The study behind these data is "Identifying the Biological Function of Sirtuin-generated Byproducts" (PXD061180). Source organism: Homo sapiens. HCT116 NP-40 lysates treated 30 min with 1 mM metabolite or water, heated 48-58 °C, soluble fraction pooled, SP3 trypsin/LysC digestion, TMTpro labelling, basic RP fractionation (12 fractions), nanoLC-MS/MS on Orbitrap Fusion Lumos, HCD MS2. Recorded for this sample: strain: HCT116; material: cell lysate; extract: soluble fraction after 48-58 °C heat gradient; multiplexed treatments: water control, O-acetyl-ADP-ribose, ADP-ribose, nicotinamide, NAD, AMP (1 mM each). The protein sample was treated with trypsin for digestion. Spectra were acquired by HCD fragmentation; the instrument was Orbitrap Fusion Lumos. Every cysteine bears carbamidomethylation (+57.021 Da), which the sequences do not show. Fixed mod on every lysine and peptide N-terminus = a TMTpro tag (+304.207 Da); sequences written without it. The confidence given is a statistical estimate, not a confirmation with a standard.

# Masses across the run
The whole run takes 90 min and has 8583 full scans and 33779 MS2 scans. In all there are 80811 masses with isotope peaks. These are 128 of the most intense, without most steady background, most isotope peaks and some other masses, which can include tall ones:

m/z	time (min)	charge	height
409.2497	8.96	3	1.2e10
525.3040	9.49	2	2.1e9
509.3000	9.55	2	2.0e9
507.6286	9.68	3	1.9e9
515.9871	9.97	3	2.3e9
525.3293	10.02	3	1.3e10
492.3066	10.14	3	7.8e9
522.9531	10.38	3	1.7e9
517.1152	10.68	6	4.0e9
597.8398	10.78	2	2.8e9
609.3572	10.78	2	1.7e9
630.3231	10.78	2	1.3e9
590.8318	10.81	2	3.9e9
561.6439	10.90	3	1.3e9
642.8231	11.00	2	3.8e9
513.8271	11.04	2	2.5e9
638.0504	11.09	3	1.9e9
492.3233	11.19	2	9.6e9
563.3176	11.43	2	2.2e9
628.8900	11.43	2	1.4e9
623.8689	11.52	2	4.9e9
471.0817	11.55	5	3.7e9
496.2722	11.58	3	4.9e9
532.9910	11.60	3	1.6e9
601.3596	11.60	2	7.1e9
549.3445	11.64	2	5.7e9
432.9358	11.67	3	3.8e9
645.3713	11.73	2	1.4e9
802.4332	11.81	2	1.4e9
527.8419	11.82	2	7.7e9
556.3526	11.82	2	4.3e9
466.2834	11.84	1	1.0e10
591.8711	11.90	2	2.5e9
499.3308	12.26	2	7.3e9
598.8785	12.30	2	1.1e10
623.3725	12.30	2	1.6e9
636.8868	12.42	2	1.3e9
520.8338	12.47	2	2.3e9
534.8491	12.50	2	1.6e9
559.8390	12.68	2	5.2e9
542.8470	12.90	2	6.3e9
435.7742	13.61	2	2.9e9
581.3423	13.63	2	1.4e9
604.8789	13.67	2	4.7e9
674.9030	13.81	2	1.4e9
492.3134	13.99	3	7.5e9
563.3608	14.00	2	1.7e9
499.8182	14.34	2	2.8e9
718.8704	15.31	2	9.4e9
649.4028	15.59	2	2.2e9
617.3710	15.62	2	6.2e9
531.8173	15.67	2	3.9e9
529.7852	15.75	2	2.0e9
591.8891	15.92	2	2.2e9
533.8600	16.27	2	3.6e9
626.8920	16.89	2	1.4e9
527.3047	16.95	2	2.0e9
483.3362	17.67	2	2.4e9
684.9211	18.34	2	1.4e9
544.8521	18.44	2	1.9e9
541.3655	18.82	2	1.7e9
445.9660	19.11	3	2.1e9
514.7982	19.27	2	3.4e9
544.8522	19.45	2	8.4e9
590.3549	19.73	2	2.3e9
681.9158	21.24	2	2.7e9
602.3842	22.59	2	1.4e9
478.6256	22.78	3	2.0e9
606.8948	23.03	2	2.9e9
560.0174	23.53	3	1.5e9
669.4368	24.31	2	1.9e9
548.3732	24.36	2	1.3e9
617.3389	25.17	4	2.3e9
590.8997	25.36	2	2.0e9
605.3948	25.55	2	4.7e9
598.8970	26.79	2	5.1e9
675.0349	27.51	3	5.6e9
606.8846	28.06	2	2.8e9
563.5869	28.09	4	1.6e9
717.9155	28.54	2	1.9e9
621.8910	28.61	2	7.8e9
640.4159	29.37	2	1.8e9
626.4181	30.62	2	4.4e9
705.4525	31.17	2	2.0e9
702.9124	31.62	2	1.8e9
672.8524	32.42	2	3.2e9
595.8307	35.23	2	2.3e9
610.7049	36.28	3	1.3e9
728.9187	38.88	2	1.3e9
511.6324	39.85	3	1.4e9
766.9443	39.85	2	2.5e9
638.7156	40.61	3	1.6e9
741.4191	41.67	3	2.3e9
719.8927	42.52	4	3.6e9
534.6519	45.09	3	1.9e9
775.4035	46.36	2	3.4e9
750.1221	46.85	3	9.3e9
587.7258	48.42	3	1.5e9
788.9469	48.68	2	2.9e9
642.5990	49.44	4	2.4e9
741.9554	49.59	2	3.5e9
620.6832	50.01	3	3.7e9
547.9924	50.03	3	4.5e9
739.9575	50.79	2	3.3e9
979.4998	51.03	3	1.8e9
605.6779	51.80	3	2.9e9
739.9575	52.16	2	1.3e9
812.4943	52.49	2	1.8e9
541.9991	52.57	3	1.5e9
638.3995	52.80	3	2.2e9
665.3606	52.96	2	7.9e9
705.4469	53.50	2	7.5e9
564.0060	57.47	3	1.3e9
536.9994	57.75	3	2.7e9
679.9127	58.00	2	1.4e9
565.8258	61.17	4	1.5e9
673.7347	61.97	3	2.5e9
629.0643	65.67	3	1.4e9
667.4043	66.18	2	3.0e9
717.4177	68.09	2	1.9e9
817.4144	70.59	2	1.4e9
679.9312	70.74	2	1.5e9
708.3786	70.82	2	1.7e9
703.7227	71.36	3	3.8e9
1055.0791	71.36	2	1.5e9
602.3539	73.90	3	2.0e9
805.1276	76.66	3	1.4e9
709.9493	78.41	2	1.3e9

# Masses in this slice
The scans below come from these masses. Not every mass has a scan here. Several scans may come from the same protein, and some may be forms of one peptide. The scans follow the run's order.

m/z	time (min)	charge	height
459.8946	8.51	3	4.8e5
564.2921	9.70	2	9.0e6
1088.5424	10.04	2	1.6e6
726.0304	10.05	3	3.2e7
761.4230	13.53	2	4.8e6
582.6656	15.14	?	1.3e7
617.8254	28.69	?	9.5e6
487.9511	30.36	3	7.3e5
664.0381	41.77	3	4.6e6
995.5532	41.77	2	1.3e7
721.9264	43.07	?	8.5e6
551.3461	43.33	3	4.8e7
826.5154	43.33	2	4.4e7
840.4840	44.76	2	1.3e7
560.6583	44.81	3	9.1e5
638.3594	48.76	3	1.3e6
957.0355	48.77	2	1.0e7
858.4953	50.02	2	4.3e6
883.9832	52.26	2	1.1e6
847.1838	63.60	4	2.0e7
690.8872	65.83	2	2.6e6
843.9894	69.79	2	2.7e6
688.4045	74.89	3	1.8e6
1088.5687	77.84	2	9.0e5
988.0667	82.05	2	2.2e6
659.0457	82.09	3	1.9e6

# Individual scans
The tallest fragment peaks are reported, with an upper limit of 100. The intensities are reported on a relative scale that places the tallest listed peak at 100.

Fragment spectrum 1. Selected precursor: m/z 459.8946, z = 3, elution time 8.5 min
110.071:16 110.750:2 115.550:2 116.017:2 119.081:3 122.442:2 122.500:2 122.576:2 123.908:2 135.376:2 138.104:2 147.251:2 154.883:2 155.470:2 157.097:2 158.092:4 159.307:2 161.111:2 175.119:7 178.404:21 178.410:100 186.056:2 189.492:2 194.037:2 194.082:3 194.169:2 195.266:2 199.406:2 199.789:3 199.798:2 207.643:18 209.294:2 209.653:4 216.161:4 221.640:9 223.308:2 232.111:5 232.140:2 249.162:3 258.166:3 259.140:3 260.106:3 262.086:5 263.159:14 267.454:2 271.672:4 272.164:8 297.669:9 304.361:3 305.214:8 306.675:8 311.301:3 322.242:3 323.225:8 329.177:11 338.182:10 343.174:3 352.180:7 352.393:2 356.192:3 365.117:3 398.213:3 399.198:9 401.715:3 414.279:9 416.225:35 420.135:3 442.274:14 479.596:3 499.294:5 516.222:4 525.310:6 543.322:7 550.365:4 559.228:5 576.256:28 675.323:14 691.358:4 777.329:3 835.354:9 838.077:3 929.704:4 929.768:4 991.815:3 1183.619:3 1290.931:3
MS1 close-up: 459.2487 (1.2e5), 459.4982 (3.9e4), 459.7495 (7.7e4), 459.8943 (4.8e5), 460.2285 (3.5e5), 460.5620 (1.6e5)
What it could be:
  HTCVCPSGR [firm, 99%]
Ions assigned: {"H immonium": 110.071, "y(1)-NH3": 158.092, "y(1)": 175.119, "b(1)^2+": 221.640, "y(2)": 232.140, "b(2)-H2O^2+": 263.159, "b(2)^2+": 272.164, "cleaved tag": 305.214, "b(3)-H2O^2+": 343.174, "b(3)^2+": 352.180, "y(4)-H2O": 398.213, "y(4)-NH3": 399.198, "b(4)^2+": 401.715, "a(1)": 414.279, "y(4)": 416.225, "int. CVC": 420.135, "b(1)": 442.274, "b(2)-H2O": 525.310, "b(2)": 543.322, "y(5)-NH3": 559.228, "y(5)": 576.256, "y(6)": 675.323, "y(7)": 835.354}

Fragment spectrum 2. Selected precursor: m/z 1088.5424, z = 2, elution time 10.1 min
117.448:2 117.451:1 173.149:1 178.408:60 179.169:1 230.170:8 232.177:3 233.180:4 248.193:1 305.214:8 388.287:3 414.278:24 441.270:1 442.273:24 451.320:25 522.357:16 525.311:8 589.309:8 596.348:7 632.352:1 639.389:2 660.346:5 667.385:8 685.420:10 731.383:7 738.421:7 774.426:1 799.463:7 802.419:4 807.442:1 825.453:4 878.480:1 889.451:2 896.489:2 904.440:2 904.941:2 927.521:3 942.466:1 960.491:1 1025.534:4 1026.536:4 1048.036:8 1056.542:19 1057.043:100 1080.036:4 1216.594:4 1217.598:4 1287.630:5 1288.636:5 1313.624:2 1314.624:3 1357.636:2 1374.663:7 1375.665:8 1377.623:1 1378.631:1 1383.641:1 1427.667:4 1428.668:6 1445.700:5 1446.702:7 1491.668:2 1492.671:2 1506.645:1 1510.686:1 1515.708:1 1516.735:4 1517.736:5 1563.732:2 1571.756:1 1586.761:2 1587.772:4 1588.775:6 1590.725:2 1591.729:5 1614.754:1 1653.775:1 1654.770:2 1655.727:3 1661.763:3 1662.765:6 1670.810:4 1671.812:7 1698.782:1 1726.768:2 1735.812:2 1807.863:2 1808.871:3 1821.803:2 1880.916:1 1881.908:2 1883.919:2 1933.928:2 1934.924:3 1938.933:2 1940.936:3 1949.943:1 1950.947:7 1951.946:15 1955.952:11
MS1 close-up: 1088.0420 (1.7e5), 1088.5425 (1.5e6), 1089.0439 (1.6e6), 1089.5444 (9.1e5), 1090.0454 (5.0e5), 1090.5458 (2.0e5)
What it could be:
  HM[+15.9949]AAASAECQNYAK [firm, 99%]
Ions assigned: {"cleaved tag": 305.214, "a(1)": 414.278, "b(1)": 442.273, "y(1)": 451.320, "y(2)": 522.357, "b(2)-CH4SO": 525.311, "b(2)": 589.309, "b(3)-CH4SO": 596.348, "a(3)": 632.352, "b(3)": 660.346, "b(4)-CH4SO": 667.385, "y(3)": 685.420, "b(4)": 731.383, "b(5)-CH4SO": 738.421, "a(5)": 774.426, "y(4)": 799.463, "b(5)": 802.419, "b(6)-CH4SO": 825.453, "b(6)": 889.451, "b(7)-CH4SO": 896.489, "y(5)": 927.521, "b(7)": 960.491, "b(8)-CH4SO": 1025.534, "b(8)-CH4SO isotope": 1026.536, "p-CH4SO^2+": 1056.542, "p-NH3^2+": 1080.036, "y(7)": 1216.594, "y(7) isotope": 1217.598, "y(8)": 1287.630, "y(8) isotope": 1288.636, "b(10)-CH4SO": 1313.624, "b(10)-CH4SO isotope": 1314.624, "y(9)-NH3": 1357.636, "y(9)": 1374.663, "y(9) isotope": 1375.665, "b(10)": 1377.623, "b(10) isotope": 1378.631, "b(11)-CH4SO": 1427.667, "y(10)-NH3": 1428.668, "y(10)": 1445.700, "y(10) isotope": 1446.702, "b(11)": 1491.668, "b(11) isotope": 1492.671, "y(11)": 1516.735, "y(11) isotope": 1517.736, "y(12)": 1587.772, "y(12) isotope": 1588.775, "b(12)-CH4SO": 1590.725, "b(13)-CH4SO": 1661.763, "b(13)-CH4SO isotope": 1662.765, "y(13)-CH4SO": 1670.810, "y(13)-CH4SO isotope": 1671.812}

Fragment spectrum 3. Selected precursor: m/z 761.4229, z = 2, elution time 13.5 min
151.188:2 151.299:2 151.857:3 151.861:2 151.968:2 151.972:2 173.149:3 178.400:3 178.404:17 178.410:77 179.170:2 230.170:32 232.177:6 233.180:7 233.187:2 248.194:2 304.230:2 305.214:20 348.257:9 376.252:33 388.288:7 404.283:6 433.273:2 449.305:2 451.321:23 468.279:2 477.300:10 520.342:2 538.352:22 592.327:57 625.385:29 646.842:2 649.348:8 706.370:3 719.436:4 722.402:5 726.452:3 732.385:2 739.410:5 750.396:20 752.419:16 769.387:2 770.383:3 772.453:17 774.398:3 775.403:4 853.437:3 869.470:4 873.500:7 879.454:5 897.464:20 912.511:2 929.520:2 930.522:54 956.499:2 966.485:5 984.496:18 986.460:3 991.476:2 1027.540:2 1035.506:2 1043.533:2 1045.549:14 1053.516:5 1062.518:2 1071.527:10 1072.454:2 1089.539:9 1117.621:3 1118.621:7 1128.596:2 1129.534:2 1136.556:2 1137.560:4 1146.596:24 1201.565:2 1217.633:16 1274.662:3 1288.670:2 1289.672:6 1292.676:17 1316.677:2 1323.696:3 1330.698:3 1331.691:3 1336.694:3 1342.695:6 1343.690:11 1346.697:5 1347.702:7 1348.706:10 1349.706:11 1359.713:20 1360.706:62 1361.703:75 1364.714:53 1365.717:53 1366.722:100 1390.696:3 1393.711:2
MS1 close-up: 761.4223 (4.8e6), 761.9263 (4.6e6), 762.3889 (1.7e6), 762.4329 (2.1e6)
What it could be:
  ATDGTFSSK [firm, 99%]
Ions assigned: {"cleaved tag": 305.214, "a(1)": 348.257, "b(1)": 376.252, "a(2)": 449.305, "y(1)": 451.321, "b(2)": 477.300, "y(2)-H2O": 520.342, "y(2)": 538.352, "b(3)": 592.327, "y(3)": 625.385, "b(4)": 649.348, "a(5)": 722.402, "b(5)-H2O": 732.385, "b(5)": 750.396, "p-H2O^2+": 752.419, "y(4)": 772.453, "a(6)": 869.470, "y(5)": 873.500, "b(6)-H2O": 879.454, "b(6)": 897.464, "y(6)-H2O": 912.511, "y(6)": 930.522, "a(7)": 956.499, "b(7)-H2O": 966.485, "b(7)": 984.496, "y(7)-H2O": 1027.540, "a(8)": 1043.533, "y(7)": 1045.549, "b(8)-H2O": 1053.516, "b(8)": 1071.527, "y(8)-H2O": 1128.596, "y(8)": 1146.596}

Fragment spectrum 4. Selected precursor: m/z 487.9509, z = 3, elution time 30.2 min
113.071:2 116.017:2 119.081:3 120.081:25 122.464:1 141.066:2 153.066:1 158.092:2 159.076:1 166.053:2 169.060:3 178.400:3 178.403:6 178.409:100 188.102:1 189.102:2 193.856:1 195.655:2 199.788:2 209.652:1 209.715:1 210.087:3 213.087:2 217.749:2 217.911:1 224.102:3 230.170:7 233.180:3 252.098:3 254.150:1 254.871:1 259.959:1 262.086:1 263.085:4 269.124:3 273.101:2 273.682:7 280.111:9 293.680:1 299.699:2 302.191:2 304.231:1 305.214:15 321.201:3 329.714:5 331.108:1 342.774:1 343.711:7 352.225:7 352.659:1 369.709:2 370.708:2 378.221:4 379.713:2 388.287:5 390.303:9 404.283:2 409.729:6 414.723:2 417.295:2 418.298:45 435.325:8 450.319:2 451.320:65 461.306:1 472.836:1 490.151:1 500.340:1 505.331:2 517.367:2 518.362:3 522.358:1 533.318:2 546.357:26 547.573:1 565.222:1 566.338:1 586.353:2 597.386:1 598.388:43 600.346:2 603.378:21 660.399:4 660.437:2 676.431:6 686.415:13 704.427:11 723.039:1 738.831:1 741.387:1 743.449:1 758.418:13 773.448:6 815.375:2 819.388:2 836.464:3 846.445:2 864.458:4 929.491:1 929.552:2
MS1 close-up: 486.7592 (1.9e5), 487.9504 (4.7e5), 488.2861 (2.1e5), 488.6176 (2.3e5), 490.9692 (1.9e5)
What it could be:
  LQGTCFK [firm, 99%]
Ions assigned: {"F immonium": 120.081, "int. GT-H2O": 141.066, "int. GT": 159.076, "int. TC": 262.086, "y(2)^2+": 299.699, "cleaved tag": 305.214, "y(3)^2+": 379.713, "a(1)": 390.303, "b(1)": 418.298, "y(1)": 451.320, "a(2)": 518.362, "b(2)": 546.357, "b(3)-NH3": 586.353, "y(2)": 598.388, "b(3)": 603.378, "a(4)": 676.431, "b(4)-H2O": 686.415, "b(4)": 704.427, "y(3)-NH3": 741.387, "y(3)": 758.418, "a(5)": 836.464, "b(5)-H2O": 846.445, "b(5)": 864.458}

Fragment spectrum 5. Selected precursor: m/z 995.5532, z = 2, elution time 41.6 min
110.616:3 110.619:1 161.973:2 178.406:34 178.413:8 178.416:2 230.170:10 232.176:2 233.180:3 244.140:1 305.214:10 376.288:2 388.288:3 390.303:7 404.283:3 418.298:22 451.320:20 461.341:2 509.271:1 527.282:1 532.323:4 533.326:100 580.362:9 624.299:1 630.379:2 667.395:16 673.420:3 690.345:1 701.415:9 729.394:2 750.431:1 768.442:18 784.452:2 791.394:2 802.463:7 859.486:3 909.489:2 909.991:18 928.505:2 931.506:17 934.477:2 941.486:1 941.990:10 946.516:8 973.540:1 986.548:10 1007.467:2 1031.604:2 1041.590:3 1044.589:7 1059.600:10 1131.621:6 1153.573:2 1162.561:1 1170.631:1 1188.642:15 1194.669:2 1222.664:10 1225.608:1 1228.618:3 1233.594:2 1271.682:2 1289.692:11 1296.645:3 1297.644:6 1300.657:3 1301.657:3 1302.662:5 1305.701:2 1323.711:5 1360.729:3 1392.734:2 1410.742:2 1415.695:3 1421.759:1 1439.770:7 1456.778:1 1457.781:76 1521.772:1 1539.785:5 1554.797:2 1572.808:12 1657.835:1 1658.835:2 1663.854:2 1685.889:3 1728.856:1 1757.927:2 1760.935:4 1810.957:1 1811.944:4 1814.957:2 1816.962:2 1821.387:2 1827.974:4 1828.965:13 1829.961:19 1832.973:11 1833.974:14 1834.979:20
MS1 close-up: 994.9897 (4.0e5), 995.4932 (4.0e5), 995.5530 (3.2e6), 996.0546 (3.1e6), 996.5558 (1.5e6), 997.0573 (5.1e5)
What it could be:
  LDPATGSLYTSEK [firm, 99%]
Ions assigned: {"cleaved tag": 305.214, "a(1)": 390.303, "b(1)": 418.298, "y(1)": 451.320, "int. PATGSL": 527.282, "b(2)": 533.326, "y(2)": 580.362, "b(3)": 630.379, "y(3)": 667.395, "a(4)": 673.420, "b(4)": 701.415, "y(11)^2+": 729.394, "y(4)-H2O": 750.431, "y(4)": 768.442, "b(5)-H2O": 784.452, "b(5)": 802.463, "b(6)": 859.486, "b(7)-H2O": 928.505, "y(5)": 931.506, "b(7)": 946.516, "p-H2O^2+": 986.548, "a(8)": 1031.604, "b(8)-H2O": 1041.590, "y(6)": 1044.589, "b(8)": 1059.600, "y(7)": 1131.621, "y(8)-H2O": 1170.631, "y(8)": 1188.642, "a(9)": 1194.669, "b(9)": 1222.664, "y(9)-H2O": 1271.682, "y(9)": 1289.692, "b(10)-H2O": 1305.701, "b(10)": 1323.711, "y(10)": 1360.729, "b(11)-H2O": 1392.734, "b(11)": 1410.742, "y(11)-H2O": 1439.770, "y(11)": 1457.781, "b(12)-H2O": 1521.772, "b(12)": 1539.785, "y(12)-H2O": 1554.797, "y(12)": 1572.808}

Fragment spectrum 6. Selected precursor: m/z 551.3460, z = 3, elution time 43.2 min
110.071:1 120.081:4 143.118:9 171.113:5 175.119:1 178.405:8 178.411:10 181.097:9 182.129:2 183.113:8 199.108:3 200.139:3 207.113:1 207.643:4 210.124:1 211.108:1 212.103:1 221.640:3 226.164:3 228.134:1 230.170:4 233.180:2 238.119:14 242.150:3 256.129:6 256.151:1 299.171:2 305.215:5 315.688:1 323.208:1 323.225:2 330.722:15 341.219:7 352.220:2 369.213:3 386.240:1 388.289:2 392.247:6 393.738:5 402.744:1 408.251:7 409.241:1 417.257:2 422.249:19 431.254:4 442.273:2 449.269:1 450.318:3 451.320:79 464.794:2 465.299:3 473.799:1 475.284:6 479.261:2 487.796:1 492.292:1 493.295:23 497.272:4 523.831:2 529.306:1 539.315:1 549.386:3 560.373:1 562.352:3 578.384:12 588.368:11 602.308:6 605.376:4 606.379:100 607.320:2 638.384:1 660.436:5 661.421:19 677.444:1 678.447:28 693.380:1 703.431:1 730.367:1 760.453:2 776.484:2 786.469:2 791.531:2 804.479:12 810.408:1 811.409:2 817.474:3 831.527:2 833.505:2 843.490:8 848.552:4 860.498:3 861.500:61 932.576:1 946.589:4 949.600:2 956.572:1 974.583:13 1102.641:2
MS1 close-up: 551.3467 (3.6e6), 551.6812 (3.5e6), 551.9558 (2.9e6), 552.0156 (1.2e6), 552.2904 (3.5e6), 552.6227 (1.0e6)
What it could be:
  STLPTGIQVK [firm, 99%]
Ions assigned: {"int. GI-CO": 143.118, "int. GI": 171.113, "int. PT-H2O": 181.097, "int. PT": 199.108, "int. QV-CO": 200.139, "y(1)^2+": 226.164, "int. QV": 228.134, "int. PTG-H2O": 238.119, "int. IQ": 242.150, "int. PTG": 256.129, "int. GIQ": 299.171, "cleaved tag": 305.215, "int. IQV": 341.219, "int. LPTG": 369.213, "b(1)": 392.247, "y(1)": 451.320, "a(2)": 465.299, "b(2)-H2O": 475.284, "b(2)": 493.295, "int. PTGIQ": 497.272, "y(7)^2+": 523.831, "a(3)": 578.384, "b(3)-H2O": 588.368, "b(3)": 606.379, "y(3)-H2O": 660.436, "y(3)-NH3": 661.421, "y(3)": 678.447, "b(4)": 703.431, "a(5)": 776.484, "b(5)-H2O": 786.469, "y(4)": 791.531, "b(5)": 804.479, "y(5)-NH3": 831.527, "a(6)": 833.505, "b(6)-H2O": 843.490, "y(5)": 848.552, "b(6)": 861.500, "y(6)-NH3": 932.576, "a(7)": 946.589, "y(6)": 949.600, "b(7)-H2O": 956.572, "b(7)": 974.583, "b(8)": 1102.641}

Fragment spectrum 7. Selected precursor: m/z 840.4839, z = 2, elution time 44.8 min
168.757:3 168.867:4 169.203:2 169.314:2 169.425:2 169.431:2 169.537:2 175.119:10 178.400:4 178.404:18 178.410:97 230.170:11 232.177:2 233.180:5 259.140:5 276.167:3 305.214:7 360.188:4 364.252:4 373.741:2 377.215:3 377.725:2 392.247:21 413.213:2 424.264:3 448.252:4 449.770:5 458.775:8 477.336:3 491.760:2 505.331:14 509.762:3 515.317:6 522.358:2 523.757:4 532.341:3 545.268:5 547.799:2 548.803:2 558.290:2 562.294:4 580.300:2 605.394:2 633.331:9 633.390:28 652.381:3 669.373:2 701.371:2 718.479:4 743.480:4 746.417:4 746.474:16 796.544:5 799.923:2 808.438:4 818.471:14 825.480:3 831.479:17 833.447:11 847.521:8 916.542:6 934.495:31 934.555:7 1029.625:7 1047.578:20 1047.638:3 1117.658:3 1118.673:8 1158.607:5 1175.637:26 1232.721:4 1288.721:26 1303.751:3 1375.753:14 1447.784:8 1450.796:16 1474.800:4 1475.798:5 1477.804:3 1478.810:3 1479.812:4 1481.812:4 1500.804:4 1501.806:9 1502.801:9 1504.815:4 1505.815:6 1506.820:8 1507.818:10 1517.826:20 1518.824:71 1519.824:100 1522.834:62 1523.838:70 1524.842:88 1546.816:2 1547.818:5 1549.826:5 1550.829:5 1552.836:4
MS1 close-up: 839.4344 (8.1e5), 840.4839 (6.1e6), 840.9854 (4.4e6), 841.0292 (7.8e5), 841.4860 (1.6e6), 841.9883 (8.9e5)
What it could be:
  SLQITSIANATTR [firm, 99%]
Ions assigned: {"y(1)": 175.119, "y(2)-NH3": 259.140, "y(2)": 276.167, "cleaved tag": 305.214, "y(3)-NH3": 360.188, "a(1)": 364.252, "y(3)": 377.215, "b(1)": 392.247, "y(4)": 448.252, "a(2)": 477.336, "b(2)": 505.331, "y(5)-NH3": 545.268, "y(5)": 562.294, "a(3)": 605.394, "y(6)": 633.331, "b(3)": 633.390, "a(4)": 718.479, "y(7)": 746.417, "b(4)": 746.474, "p-H2O^2+": 831.479, "y(8)": 833.447, "b(5)": 847.521, "b(6)-H2O": 916.542, "y(9)": 934.495, "b(6)": 934.555, "b(7)-H2O": 1029.625, "y(10)": 1047.578, "b(7)": 1047.638, "b(8)": 1118.673, "y(11)-NH3": 1158.607, "y(11)": 1175.637, "b(9)": 1232.721, "y(12)": 1288.721, "b(10)": 1303.751}

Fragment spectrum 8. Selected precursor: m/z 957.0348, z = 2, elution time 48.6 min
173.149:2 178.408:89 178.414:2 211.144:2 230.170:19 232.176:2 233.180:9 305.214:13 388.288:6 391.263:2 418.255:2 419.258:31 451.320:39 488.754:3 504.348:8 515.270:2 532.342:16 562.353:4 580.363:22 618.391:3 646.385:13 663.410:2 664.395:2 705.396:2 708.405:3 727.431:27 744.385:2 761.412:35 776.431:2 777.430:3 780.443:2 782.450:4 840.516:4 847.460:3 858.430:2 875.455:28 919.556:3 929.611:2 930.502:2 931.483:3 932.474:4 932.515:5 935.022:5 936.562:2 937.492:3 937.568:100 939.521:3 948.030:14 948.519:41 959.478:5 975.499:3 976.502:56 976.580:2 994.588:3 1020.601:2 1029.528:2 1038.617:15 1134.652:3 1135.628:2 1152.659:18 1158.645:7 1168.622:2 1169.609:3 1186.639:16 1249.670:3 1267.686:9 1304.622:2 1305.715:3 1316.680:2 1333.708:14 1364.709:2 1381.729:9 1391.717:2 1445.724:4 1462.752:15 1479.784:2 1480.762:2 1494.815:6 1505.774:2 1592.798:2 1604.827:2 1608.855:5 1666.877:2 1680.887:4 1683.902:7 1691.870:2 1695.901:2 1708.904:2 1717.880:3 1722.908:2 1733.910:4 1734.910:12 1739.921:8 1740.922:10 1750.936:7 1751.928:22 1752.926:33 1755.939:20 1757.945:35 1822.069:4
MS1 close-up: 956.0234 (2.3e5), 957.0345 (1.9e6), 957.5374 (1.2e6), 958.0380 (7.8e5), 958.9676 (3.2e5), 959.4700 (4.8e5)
What it could be:
  NLNDNTPLFEK [firm, 99%]
Ions assigned: {"int. PL": 211.144, "cleaved tag": 305.214, "a(1)": 391.263, "b(1)": 419.258, "y(1)": 451.320, "a(2)": 504.348, "b(2)": 532.342, "y(2)-H2O": 562.353, "y(2)": 580.363, "a(3)": 618.391, "b(3)": 646.385, "y(3)": 727.431, "b(4)-NH3": 744.385, "b(4)": 761.412, "y(4)": 840.516, "a(5)": 847.460, "b(5)-NH3": 858.430, "b(5)": 875.455, "y(5)-H2O": 919.556, "y(5)": 937.568, "p-H2O^2+": 948.030, "p-NH3^2+": 948.519, "b(6)-NH3": 959.478, "b(6)": 976.502, "y(6)-H2O": 1020.601, "y(6)": 1038.617, "y(7)-H2O": 1134.652, "y(7)-NH3": 1135.628, "y(7)": 1152.659, "a(8)": 1158.645, "b(8)-H2O": 1168.622, "b(8)-NH3": 1169.609, "b(8)": 1186.639, "y(8)-H2O": 1249.670, "y(8)": 1267.686, "a(9)": 1305.715, "b(9)-NH3": 1316.680, "b(9)": 1333.708, "y(9)-NH3": 1364.709, "y(9)": 1381.729, "b(10)-NH3": 1445.724, "b(10)": 1462.752, "y(10)": 1494.815}

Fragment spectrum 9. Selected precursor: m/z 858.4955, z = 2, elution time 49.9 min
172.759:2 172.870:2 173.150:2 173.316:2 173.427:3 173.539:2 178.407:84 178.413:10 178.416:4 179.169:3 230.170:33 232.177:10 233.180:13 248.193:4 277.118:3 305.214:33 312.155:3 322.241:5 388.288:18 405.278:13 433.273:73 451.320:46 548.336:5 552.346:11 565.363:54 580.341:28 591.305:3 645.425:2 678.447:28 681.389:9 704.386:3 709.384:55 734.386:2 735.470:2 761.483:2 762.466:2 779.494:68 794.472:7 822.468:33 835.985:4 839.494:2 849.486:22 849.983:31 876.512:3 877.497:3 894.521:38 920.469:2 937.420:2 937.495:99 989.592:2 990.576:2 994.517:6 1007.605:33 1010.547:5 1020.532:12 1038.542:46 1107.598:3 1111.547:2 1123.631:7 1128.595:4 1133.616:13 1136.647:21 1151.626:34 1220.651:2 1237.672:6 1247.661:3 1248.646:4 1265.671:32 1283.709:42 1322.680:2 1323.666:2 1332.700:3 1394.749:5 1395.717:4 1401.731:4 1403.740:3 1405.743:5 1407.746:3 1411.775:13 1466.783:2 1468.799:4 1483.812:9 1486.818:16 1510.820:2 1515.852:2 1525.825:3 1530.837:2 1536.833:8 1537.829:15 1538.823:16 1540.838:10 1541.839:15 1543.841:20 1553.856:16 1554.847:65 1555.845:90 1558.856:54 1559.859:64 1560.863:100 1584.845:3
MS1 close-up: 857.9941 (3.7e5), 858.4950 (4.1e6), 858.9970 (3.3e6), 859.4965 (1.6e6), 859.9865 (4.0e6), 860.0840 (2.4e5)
What it could be:
  QFELDTLNK [firm, 99%]
Ions assigned: {"int. FE": 277.118, "cleaved tag": 305.214, "a(1)": 405.278, "b(1)": 433.273, "y(1)": 451.320, "y(2)-NH3": 548.336, "a(2)": 552.346, "y(2)": 565.363, "b(2)": 580.341, "y(3)": 678.447, "a(3)": 681.389, "b(3)": 709.384, "y(4)-H2O": 761.483, "y(4)-NH3": 762.466, "y(4)": 779.494, "a(4)": 794.472, "b(4)": 822.468, "p-H2O^2+": 849.486, "p-NH3^2+": 849.983, "y(5)-H2O": 876.512, "y(5)-NH3": 877.497, "y(5)": 894.521, "b(5)-NH3": 920.469, "b(5)": 937.495, "y(6)-H2O": 989.592, "y(6)-NH3": 990.576, "y(6)": 1007.605, "a(6)": 1010.547, "b(6)-H2O": 1020.532, "b(6)": 1038.542, "a(7)": 1123.631, "b(7)-H2O": 1133.616, "y(7)": 1136.647, "b(7)": 1151.626, "a(8)": 1237.672, "b(8)-H2O": 1247.661, "b(8)-NH3": 1248.646, "b(8)": 1265.671, "y(8)": 1283.709}

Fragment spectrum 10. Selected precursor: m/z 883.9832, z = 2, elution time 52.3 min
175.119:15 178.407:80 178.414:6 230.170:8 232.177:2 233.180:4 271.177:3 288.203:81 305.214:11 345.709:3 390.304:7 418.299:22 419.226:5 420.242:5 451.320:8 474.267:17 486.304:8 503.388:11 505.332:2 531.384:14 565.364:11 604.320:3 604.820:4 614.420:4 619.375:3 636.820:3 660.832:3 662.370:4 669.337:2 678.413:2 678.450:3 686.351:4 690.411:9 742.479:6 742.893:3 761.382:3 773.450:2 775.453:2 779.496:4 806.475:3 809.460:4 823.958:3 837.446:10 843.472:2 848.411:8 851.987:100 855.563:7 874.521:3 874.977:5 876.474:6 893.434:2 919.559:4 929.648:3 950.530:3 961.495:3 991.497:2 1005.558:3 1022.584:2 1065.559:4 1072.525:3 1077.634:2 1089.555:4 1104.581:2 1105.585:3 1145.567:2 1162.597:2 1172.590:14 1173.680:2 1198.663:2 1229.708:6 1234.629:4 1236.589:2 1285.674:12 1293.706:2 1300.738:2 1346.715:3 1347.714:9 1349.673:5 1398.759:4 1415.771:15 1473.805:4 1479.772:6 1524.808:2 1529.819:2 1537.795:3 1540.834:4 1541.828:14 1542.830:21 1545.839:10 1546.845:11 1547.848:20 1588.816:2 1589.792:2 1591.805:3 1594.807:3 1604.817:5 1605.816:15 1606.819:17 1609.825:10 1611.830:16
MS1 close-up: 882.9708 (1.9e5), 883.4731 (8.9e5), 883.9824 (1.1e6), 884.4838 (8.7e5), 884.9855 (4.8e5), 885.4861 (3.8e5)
What it could be:
  LIM[+15.9949]QISATDADIR [firm, 99%]
Ions assigned: {"y(1)": 175.119, "y(2)-NH3": 271.177, "y(2)": 288.203, "cleaved tag": 305.214, "a(1)": 390.304, "b(1)": 418.299, "y(4)": 474.267, "a(2)": 503.388, "b(2)": 531.384, "b(3)-CH4SO": 614.420, "b(3)": 678.413, "b(4)-CH4SO": 742.479, "y(7)": 761.382, "b(4)": 806.475, "y(8)": 848.411, "p-CH4SO^2+": 851.987, "b(5)-CH4SO": 855.563, "p-H2O^2+": 874.977, "b(5)": 919.559, "y(9)": 961.495, "y(10)-NH3": 1072.525, "b(7)": 1077.634, "y(10)": 1089.555, "y(11)-CH4SO": 1172.590, "b(9)-CH4SO": 1229.708, "y(11)": 1236.589, "y(12)-CH4SO": 1285.674, "b(9)": 1293.706, "b(10)-CH4SO": 1300.738, "b(10)-NH3": 1347.714, "y(12)": 1349.673, "b(11)-CH4SO": 1415.771, "b(11)": 1479.772}

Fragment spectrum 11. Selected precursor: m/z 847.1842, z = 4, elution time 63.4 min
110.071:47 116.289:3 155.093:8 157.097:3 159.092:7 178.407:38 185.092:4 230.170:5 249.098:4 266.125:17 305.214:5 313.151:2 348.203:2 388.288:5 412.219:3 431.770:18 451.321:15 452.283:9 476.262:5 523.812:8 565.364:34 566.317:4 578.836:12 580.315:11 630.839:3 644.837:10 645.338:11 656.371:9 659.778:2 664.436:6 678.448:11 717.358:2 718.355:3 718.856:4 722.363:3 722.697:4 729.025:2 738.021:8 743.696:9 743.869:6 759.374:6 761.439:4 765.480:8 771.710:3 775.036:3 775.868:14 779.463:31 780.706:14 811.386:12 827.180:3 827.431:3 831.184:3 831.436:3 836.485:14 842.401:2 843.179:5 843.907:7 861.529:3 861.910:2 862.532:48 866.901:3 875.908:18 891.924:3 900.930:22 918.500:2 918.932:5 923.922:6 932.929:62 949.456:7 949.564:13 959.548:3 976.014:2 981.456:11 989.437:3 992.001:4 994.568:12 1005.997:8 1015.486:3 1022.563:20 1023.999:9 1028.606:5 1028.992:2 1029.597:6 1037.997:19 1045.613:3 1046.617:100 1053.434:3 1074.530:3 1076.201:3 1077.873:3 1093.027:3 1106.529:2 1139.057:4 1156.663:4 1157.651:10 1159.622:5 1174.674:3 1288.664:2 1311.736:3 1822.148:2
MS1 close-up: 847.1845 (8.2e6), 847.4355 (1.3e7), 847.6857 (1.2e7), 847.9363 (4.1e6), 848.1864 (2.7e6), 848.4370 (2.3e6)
What it could be:
  FIVDGWHEM[+15.9949]DAENPLHQPSPSLNK [firm, 99%]
Ions assigned: {"H immonium": 110.071, "int. PS-CO": 157.097, "W immonium": 159.092, "int. PS": 185.092, "int. HQ": 266.125, "cleaved tag": 305.214, "int. QPS": 313.151, "int. PLH": 348.203, "int. PSLN": 412.219, "y(5)^2+": 431.770, "y(1)": 451.321, "b(1)": 452.283, "int. PLHQ": 476.262, "y(7)^2+": 523.812, "b(2)": 565.364, "y(8)-H2O^2+": 578.836, "b(7)^2+": 580.315, "b(8)^2+": 644.837, "b(8)^2+ isotope": 645.338, "y(9)^2+": 656.371, "b(3)": 664.436, "y(3)": 678.448, "b(9)^2+": 718.355, "b(9)^2+ isotope": 718.856, "b(16)^3+": 738.021, "y(11)^2+": 761.439, "y(4)": 765.480, "b(10)^2+": 775.868, "b(4)": 779.463, "b(17)^3+": 780.706, "b(11)^2+": 811.386, "p-CH4SO^4+": 831.184, "p-CH4SO^4+ isotope": 831.436, "b(5)": 836.485, "y(5)": 862.532, "b(12)-H2O^2+": 866.901, "b(12)^2+": 875.908, "y(14)^2+": 918.500, "b(13)-H2O^2+": 923.922, "b(13)^2+": 932.929, "y(6)": 949.564, "y(15)^2+": 976.014, "b(14)^2+": 981.456, "a(6)": 994.568, "b(6)": 1022.563, "y(7)-H2O": 1028.606, "b(15)-H2O^2+": 1028.992, "y(7)-NH3": 1029.597, "b(15)^2+": 1037.997, "y(7)": 1046.617, "b(16)^2+": 1106.529, "y(8)-H2O": 1156.663, "y(8)-NH3": 1157.651, "b(7)": 1159.622, "y(8)": 1174.674, "b(8)": 1288.664, "y(9)": 1311.736}

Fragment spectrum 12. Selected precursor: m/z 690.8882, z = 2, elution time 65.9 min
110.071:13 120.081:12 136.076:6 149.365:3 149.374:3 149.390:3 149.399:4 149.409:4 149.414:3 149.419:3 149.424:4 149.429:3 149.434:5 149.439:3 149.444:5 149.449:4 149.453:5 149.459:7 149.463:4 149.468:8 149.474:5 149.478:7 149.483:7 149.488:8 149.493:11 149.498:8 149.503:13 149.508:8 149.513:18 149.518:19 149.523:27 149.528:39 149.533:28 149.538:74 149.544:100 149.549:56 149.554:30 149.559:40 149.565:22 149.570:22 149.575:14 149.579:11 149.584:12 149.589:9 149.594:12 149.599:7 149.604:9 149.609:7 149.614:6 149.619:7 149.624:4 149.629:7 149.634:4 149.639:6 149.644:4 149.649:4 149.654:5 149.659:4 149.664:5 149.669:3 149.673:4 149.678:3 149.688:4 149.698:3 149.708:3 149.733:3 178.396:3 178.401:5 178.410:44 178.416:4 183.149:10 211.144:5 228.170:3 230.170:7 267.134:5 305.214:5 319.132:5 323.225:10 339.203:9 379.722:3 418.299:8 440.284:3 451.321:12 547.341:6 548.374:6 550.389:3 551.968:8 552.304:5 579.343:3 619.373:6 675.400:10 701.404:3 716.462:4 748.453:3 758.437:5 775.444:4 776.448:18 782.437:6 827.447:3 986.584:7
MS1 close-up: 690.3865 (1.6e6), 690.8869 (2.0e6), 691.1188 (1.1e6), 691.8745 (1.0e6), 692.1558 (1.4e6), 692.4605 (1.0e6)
What it could be:
  LEQTPLQFT [tentative, 55%]
Ions assigned: {"F immonium": 120.081, "y(2)": 267.134, "cleaved tag": 305.214, "b(1)": 418.299, "b(2)": 547.341, "b(3)": 675.400, "a(4)": 748.453, "b(4)-H2O": 758.437, "b(4)": 776.448, "b(6)": 986.584}

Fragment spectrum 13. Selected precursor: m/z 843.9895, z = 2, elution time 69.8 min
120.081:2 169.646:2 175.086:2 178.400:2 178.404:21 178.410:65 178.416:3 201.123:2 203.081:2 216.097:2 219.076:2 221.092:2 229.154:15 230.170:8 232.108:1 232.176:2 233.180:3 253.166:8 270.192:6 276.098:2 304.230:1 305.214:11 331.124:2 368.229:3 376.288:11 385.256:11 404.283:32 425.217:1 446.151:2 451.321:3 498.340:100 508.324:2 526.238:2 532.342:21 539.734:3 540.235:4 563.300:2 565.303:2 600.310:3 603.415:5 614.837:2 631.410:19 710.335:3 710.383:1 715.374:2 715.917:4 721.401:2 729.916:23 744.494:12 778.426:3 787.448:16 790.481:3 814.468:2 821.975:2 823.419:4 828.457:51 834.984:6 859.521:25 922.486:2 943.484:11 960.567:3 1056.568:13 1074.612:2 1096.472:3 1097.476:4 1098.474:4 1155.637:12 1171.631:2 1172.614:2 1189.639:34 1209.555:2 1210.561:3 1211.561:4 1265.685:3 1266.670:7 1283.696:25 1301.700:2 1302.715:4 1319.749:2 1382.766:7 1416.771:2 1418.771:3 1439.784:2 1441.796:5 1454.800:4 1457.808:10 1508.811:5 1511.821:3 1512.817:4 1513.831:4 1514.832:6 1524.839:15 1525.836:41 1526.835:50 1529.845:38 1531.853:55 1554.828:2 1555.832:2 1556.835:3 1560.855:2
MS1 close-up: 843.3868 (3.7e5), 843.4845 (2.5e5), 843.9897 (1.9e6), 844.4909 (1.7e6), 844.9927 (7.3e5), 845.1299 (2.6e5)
What it could be:
  VQVLDTNDLRPL [firm, 99%]
Ions assigned: {"int. TN": 216.097, "y(2)": 229.154, "int. LR": 270.192, "cleaved tag": 305.214, "int. DTN": 331.124, "y(3)-NH3": 368.229, "a(1)": 376.288, "y(3)": 385.256, "b(1)": 404.283, "int. DTND": 446.151, "y(4)": 498.340, "b(2)": 532.342, "a(3)": 603.415, "b(3)": 631.410, "y(6)-NH3": 710.383, "b(10)-NH3^2+": 721.401, "b(10)^2+": 729.916, "b(4)": 744.494, "y(7)": 828.457, "p-H2O^2+": 834.984, "b(5)": 859.521, "y(8)": 943.484, "b(6)": 960.567, "y(9)": 1056.568, "b(7)": 1074.612, "y(10)": 1155.637, "b(8)-H2O": 1171.631, "b(8)-NH3": 1172.614, "b(8)": 1189.639, "y(11)-H2O": 1265.685, "y(11)-NH3": 1266.670, "y(11)": 1283.696, "b(9)": 1302.715, "b(10)-NH3": 1441.796}

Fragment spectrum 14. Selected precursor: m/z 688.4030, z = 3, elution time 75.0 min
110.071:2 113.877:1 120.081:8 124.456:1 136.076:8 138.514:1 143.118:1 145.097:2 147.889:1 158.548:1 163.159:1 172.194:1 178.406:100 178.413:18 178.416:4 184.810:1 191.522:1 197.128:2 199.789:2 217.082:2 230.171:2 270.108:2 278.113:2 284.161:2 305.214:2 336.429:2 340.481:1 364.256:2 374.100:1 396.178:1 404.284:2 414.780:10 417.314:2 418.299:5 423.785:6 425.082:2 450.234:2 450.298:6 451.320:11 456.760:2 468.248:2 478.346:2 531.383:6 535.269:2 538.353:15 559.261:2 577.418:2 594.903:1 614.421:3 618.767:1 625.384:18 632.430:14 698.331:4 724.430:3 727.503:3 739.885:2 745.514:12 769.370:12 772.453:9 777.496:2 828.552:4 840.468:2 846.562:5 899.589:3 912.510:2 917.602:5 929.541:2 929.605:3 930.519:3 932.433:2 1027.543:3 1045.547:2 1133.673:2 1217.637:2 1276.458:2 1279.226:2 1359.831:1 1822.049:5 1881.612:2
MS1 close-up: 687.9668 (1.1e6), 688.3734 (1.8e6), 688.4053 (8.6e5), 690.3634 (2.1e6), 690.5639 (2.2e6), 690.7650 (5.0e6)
Against scan 3, the neutral mass is about 541.36 Da heavier. Recurring here: scan 3's y(1), y(2), y(3), y(4), y(6) and y(7). Shifted by that mass: scan 3's b(1) to 917.602 (b(6) here), b(3) to 1133.673 (b(8) here).
What it could be:
  LLTITATDGTFSSK [firm, 99%]
Ions assigned: {"F immonium": 120.081, "cleaved tag": 305.214, "b(1)": 418.299, "y(1)": 451.320, "y(6)-H2O^2+": 456.760, "b(2)": 531.383, "y(2)": 538.353, "b(3)-H2O": 614.421, "y(3)": 625.384, "b(3)": 632.430, "b(4)-H2O": 727.503, "b(4)": 745.514, "y(4)": 772.453, "b(5)-H2O": 828.552, "b(5)": 846.562, "b(6)-H2O": 899.589, "y(6)-H2O": 912.510, "b(6)": 917.602, "y(6)": 930.519, "y(7)-H2O": 1027.543, "y(7)": 1045.547, "b(8)": 1133.673, "y(9)": 1217.637}

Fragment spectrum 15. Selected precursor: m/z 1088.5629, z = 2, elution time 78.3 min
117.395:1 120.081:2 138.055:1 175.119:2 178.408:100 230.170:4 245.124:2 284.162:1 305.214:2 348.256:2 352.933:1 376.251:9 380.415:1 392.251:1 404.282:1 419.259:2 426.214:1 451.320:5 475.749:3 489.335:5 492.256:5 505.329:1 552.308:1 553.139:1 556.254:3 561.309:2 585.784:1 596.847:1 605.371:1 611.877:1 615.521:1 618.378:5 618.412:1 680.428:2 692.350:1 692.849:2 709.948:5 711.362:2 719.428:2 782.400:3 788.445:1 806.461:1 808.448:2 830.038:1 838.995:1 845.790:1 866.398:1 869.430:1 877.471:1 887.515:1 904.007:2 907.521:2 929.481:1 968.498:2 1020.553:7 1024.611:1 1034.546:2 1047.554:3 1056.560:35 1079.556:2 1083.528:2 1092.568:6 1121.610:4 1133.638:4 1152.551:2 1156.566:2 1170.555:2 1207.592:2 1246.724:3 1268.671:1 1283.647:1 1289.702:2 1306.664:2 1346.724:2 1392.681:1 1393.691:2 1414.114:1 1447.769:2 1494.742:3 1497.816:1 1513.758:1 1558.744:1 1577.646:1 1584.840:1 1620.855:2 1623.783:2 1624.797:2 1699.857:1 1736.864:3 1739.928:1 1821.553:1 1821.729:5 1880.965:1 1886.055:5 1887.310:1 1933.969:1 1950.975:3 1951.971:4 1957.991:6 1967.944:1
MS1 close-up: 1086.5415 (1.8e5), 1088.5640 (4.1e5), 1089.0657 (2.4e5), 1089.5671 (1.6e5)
What it could be:
  ALETSVDLITTGDFM[+15.9949]SR [firm, 99%]
Ions assigned: {"F immonium": 120.081, "y(1)": 175.119, "y(2)-NH3": 245.124, "cleaved tag": 305.214, "a(1)": 348.256, "b(1)": 376.251, "b(2)": 489.335, "y(4)-CH4SO": 492.256, "y(4)": 556.254, "b(3)": 618.378, "b(4)": 719.428, "b(5)-H2O": 788.445, "b(5)": 806.461, "y(8)-CH4SO": 866.398, "b(6)-H2O": 887.515, "b(7)": 1020.553, "p-CH4SO^2+": 1056.560, "p-H2O^2+": 1079.556, "y(10)-CH4SO": 1092.568, "b(8)": 1133.638, "y(10)": 1156.566, "y(11)-CH4SO": 1207.592, "b(9)": 1246.724, "y(12)-CH4SO": 1306.664, "y(13)-CH4SO": 1393.691, "y(14)-CH4SO": 1494.742, "y(14)": 1558.744, "b(13)": 1620.855, "y(15)-CH4SO": 1623.783, "y(15)-CH4SO isotope": 1624.797, "y(16)-CH4SO": 1736.864}

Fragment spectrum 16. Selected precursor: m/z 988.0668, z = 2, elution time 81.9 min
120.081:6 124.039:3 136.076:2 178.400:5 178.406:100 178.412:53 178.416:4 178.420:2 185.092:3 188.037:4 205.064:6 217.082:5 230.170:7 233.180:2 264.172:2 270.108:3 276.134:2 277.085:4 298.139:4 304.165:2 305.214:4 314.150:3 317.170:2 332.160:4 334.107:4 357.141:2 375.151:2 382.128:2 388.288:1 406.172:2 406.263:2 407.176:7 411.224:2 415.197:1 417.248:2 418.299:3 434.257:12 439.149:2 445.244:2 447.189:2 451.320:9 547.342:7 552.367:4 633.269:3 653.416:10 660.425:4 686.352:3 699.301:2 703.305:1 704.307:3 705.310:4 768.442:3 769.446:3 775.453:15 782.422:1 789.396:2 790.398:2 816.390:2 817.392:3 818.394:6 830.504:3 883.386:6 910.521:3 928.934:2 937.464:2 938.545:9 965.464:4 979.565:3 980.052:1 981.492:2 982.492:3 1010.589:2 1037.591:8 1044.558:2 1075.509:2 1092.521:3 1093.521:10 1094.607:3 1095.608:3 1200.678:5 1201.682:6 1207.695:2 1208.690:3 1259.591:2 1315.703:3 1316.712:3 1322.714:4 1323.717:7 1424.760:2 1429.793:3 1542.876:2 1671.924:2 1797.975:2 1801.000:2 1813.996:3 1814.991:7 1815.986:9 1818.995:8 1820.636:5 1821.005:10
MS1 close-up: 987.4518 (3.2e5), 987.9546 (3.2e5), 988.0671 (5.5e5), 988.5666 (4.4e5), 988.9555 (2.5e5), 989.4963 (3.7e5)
What it could be:
  ELLDYVGLDTTK [firm, 99%]
Ions assigned: {"Y immonium": 136.076, "cleaved tag": 305.214, "a(1)": 406.263, "b(1)": 434.257, "y(1)": 451.320, "b(2)": 547.342, "y(2)": 552.367, "y(3)": 653.416, "b(3)": 660.425, "y(4)": 768.442, "b(4)": 775.453, "y(6)": 938.545, "b(6)": 1037.591, "b(7)": 1094.607, "b(7) isotope": 1095.608, "y(8)": 1200.678, "y(8) isotope": 1201.682, "b(8)": 1207.695, "y(9)": 1315.703, "y(9) isotope": 1316.712, "b(9)": 1322.714}

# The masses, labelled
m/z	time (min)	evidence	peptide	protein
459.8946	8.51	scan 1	HTCVCPSGR	FAT1
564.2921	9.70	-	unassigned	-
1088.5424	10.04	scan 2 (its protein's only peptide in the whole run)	HM[+15.9949]AAASAECQNYAK	RRBP1 (rests on one peptide)
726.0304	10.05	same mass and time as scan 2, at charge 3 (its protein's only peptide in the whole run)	HM[+15.9949]AAASAECQNYAK	RRBP1 (rests on one peptide)
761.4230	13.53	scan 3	ATDGTFSSK	FAT1
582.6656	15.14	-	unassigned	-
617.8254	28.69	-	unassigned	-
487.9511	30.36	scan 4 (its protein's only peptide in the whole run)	LQGTCFK	PPP1R15B (rests on one peptide)
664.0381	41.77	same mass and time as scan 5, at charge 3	LDPATGSLYTSEK	FAT1
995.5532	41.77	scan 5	LDPATGSLYTSEK	FAT1
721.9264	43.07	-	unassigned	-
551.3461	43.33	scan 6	STLPTGIQVK	FAT1
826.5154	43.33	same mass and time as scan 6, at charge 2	STLPTGIQVK	FAT1
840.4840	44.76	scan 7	SLQITSIANATTR	HADH
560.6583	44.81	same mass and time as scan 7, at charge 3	SLQITSIANATTR	HADH
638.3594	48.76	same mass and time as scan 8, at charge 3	NLNDNTPLFEK	FAT1
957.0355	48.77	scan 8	NLNDNTPLFEK	FAT1
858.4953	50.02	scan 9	QFELDTLNK	FAT1
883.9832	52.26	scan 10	LIM[+15.9949]QISATDADIR	FAT1
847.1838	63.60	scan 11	FIVDGWHEM[+15.9949]DAENPLHQPSPSLNK	HADH
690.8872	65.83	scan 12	LEQTPLQFT (uncertain)	FAT1, if the peptide is right
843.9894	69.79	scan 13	VQVLDTNDLRPL	FAT1
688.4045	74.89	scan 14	LLTITATDGTFSSK	FAT1
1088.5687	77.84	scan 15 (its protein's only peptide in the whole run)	ALETSVDLITTGDFM[+15.9949]SR	GTF2B (rests on one peptide)
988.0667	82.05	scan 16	ELLDYVGLDTTK	HADH
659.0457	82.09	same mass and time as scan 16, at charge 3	ELLDYVGLDTTK	HADH

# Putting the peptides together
- Scans 1, 3, 5, 6, 8, 9, 10, 13 and 14: 9 peptides of Protocadherin Fat 1 (FAT1, Q14517). These scans cover residues 137-148, 561-571, 718-727, 1507-1519, 2140-2148, 2993-3006, 3041-3053 and 3814-3822 of its 4588 residues. Scan 12 may belong here too.
- Scans 7, 11 and 16: 3 peptides of Hydroxyacyl-coenzyme A dehydrogenase, mitochondrial (HADH, Q16836). These scans cover residues 150-162 and 260-295 of its 314 residues.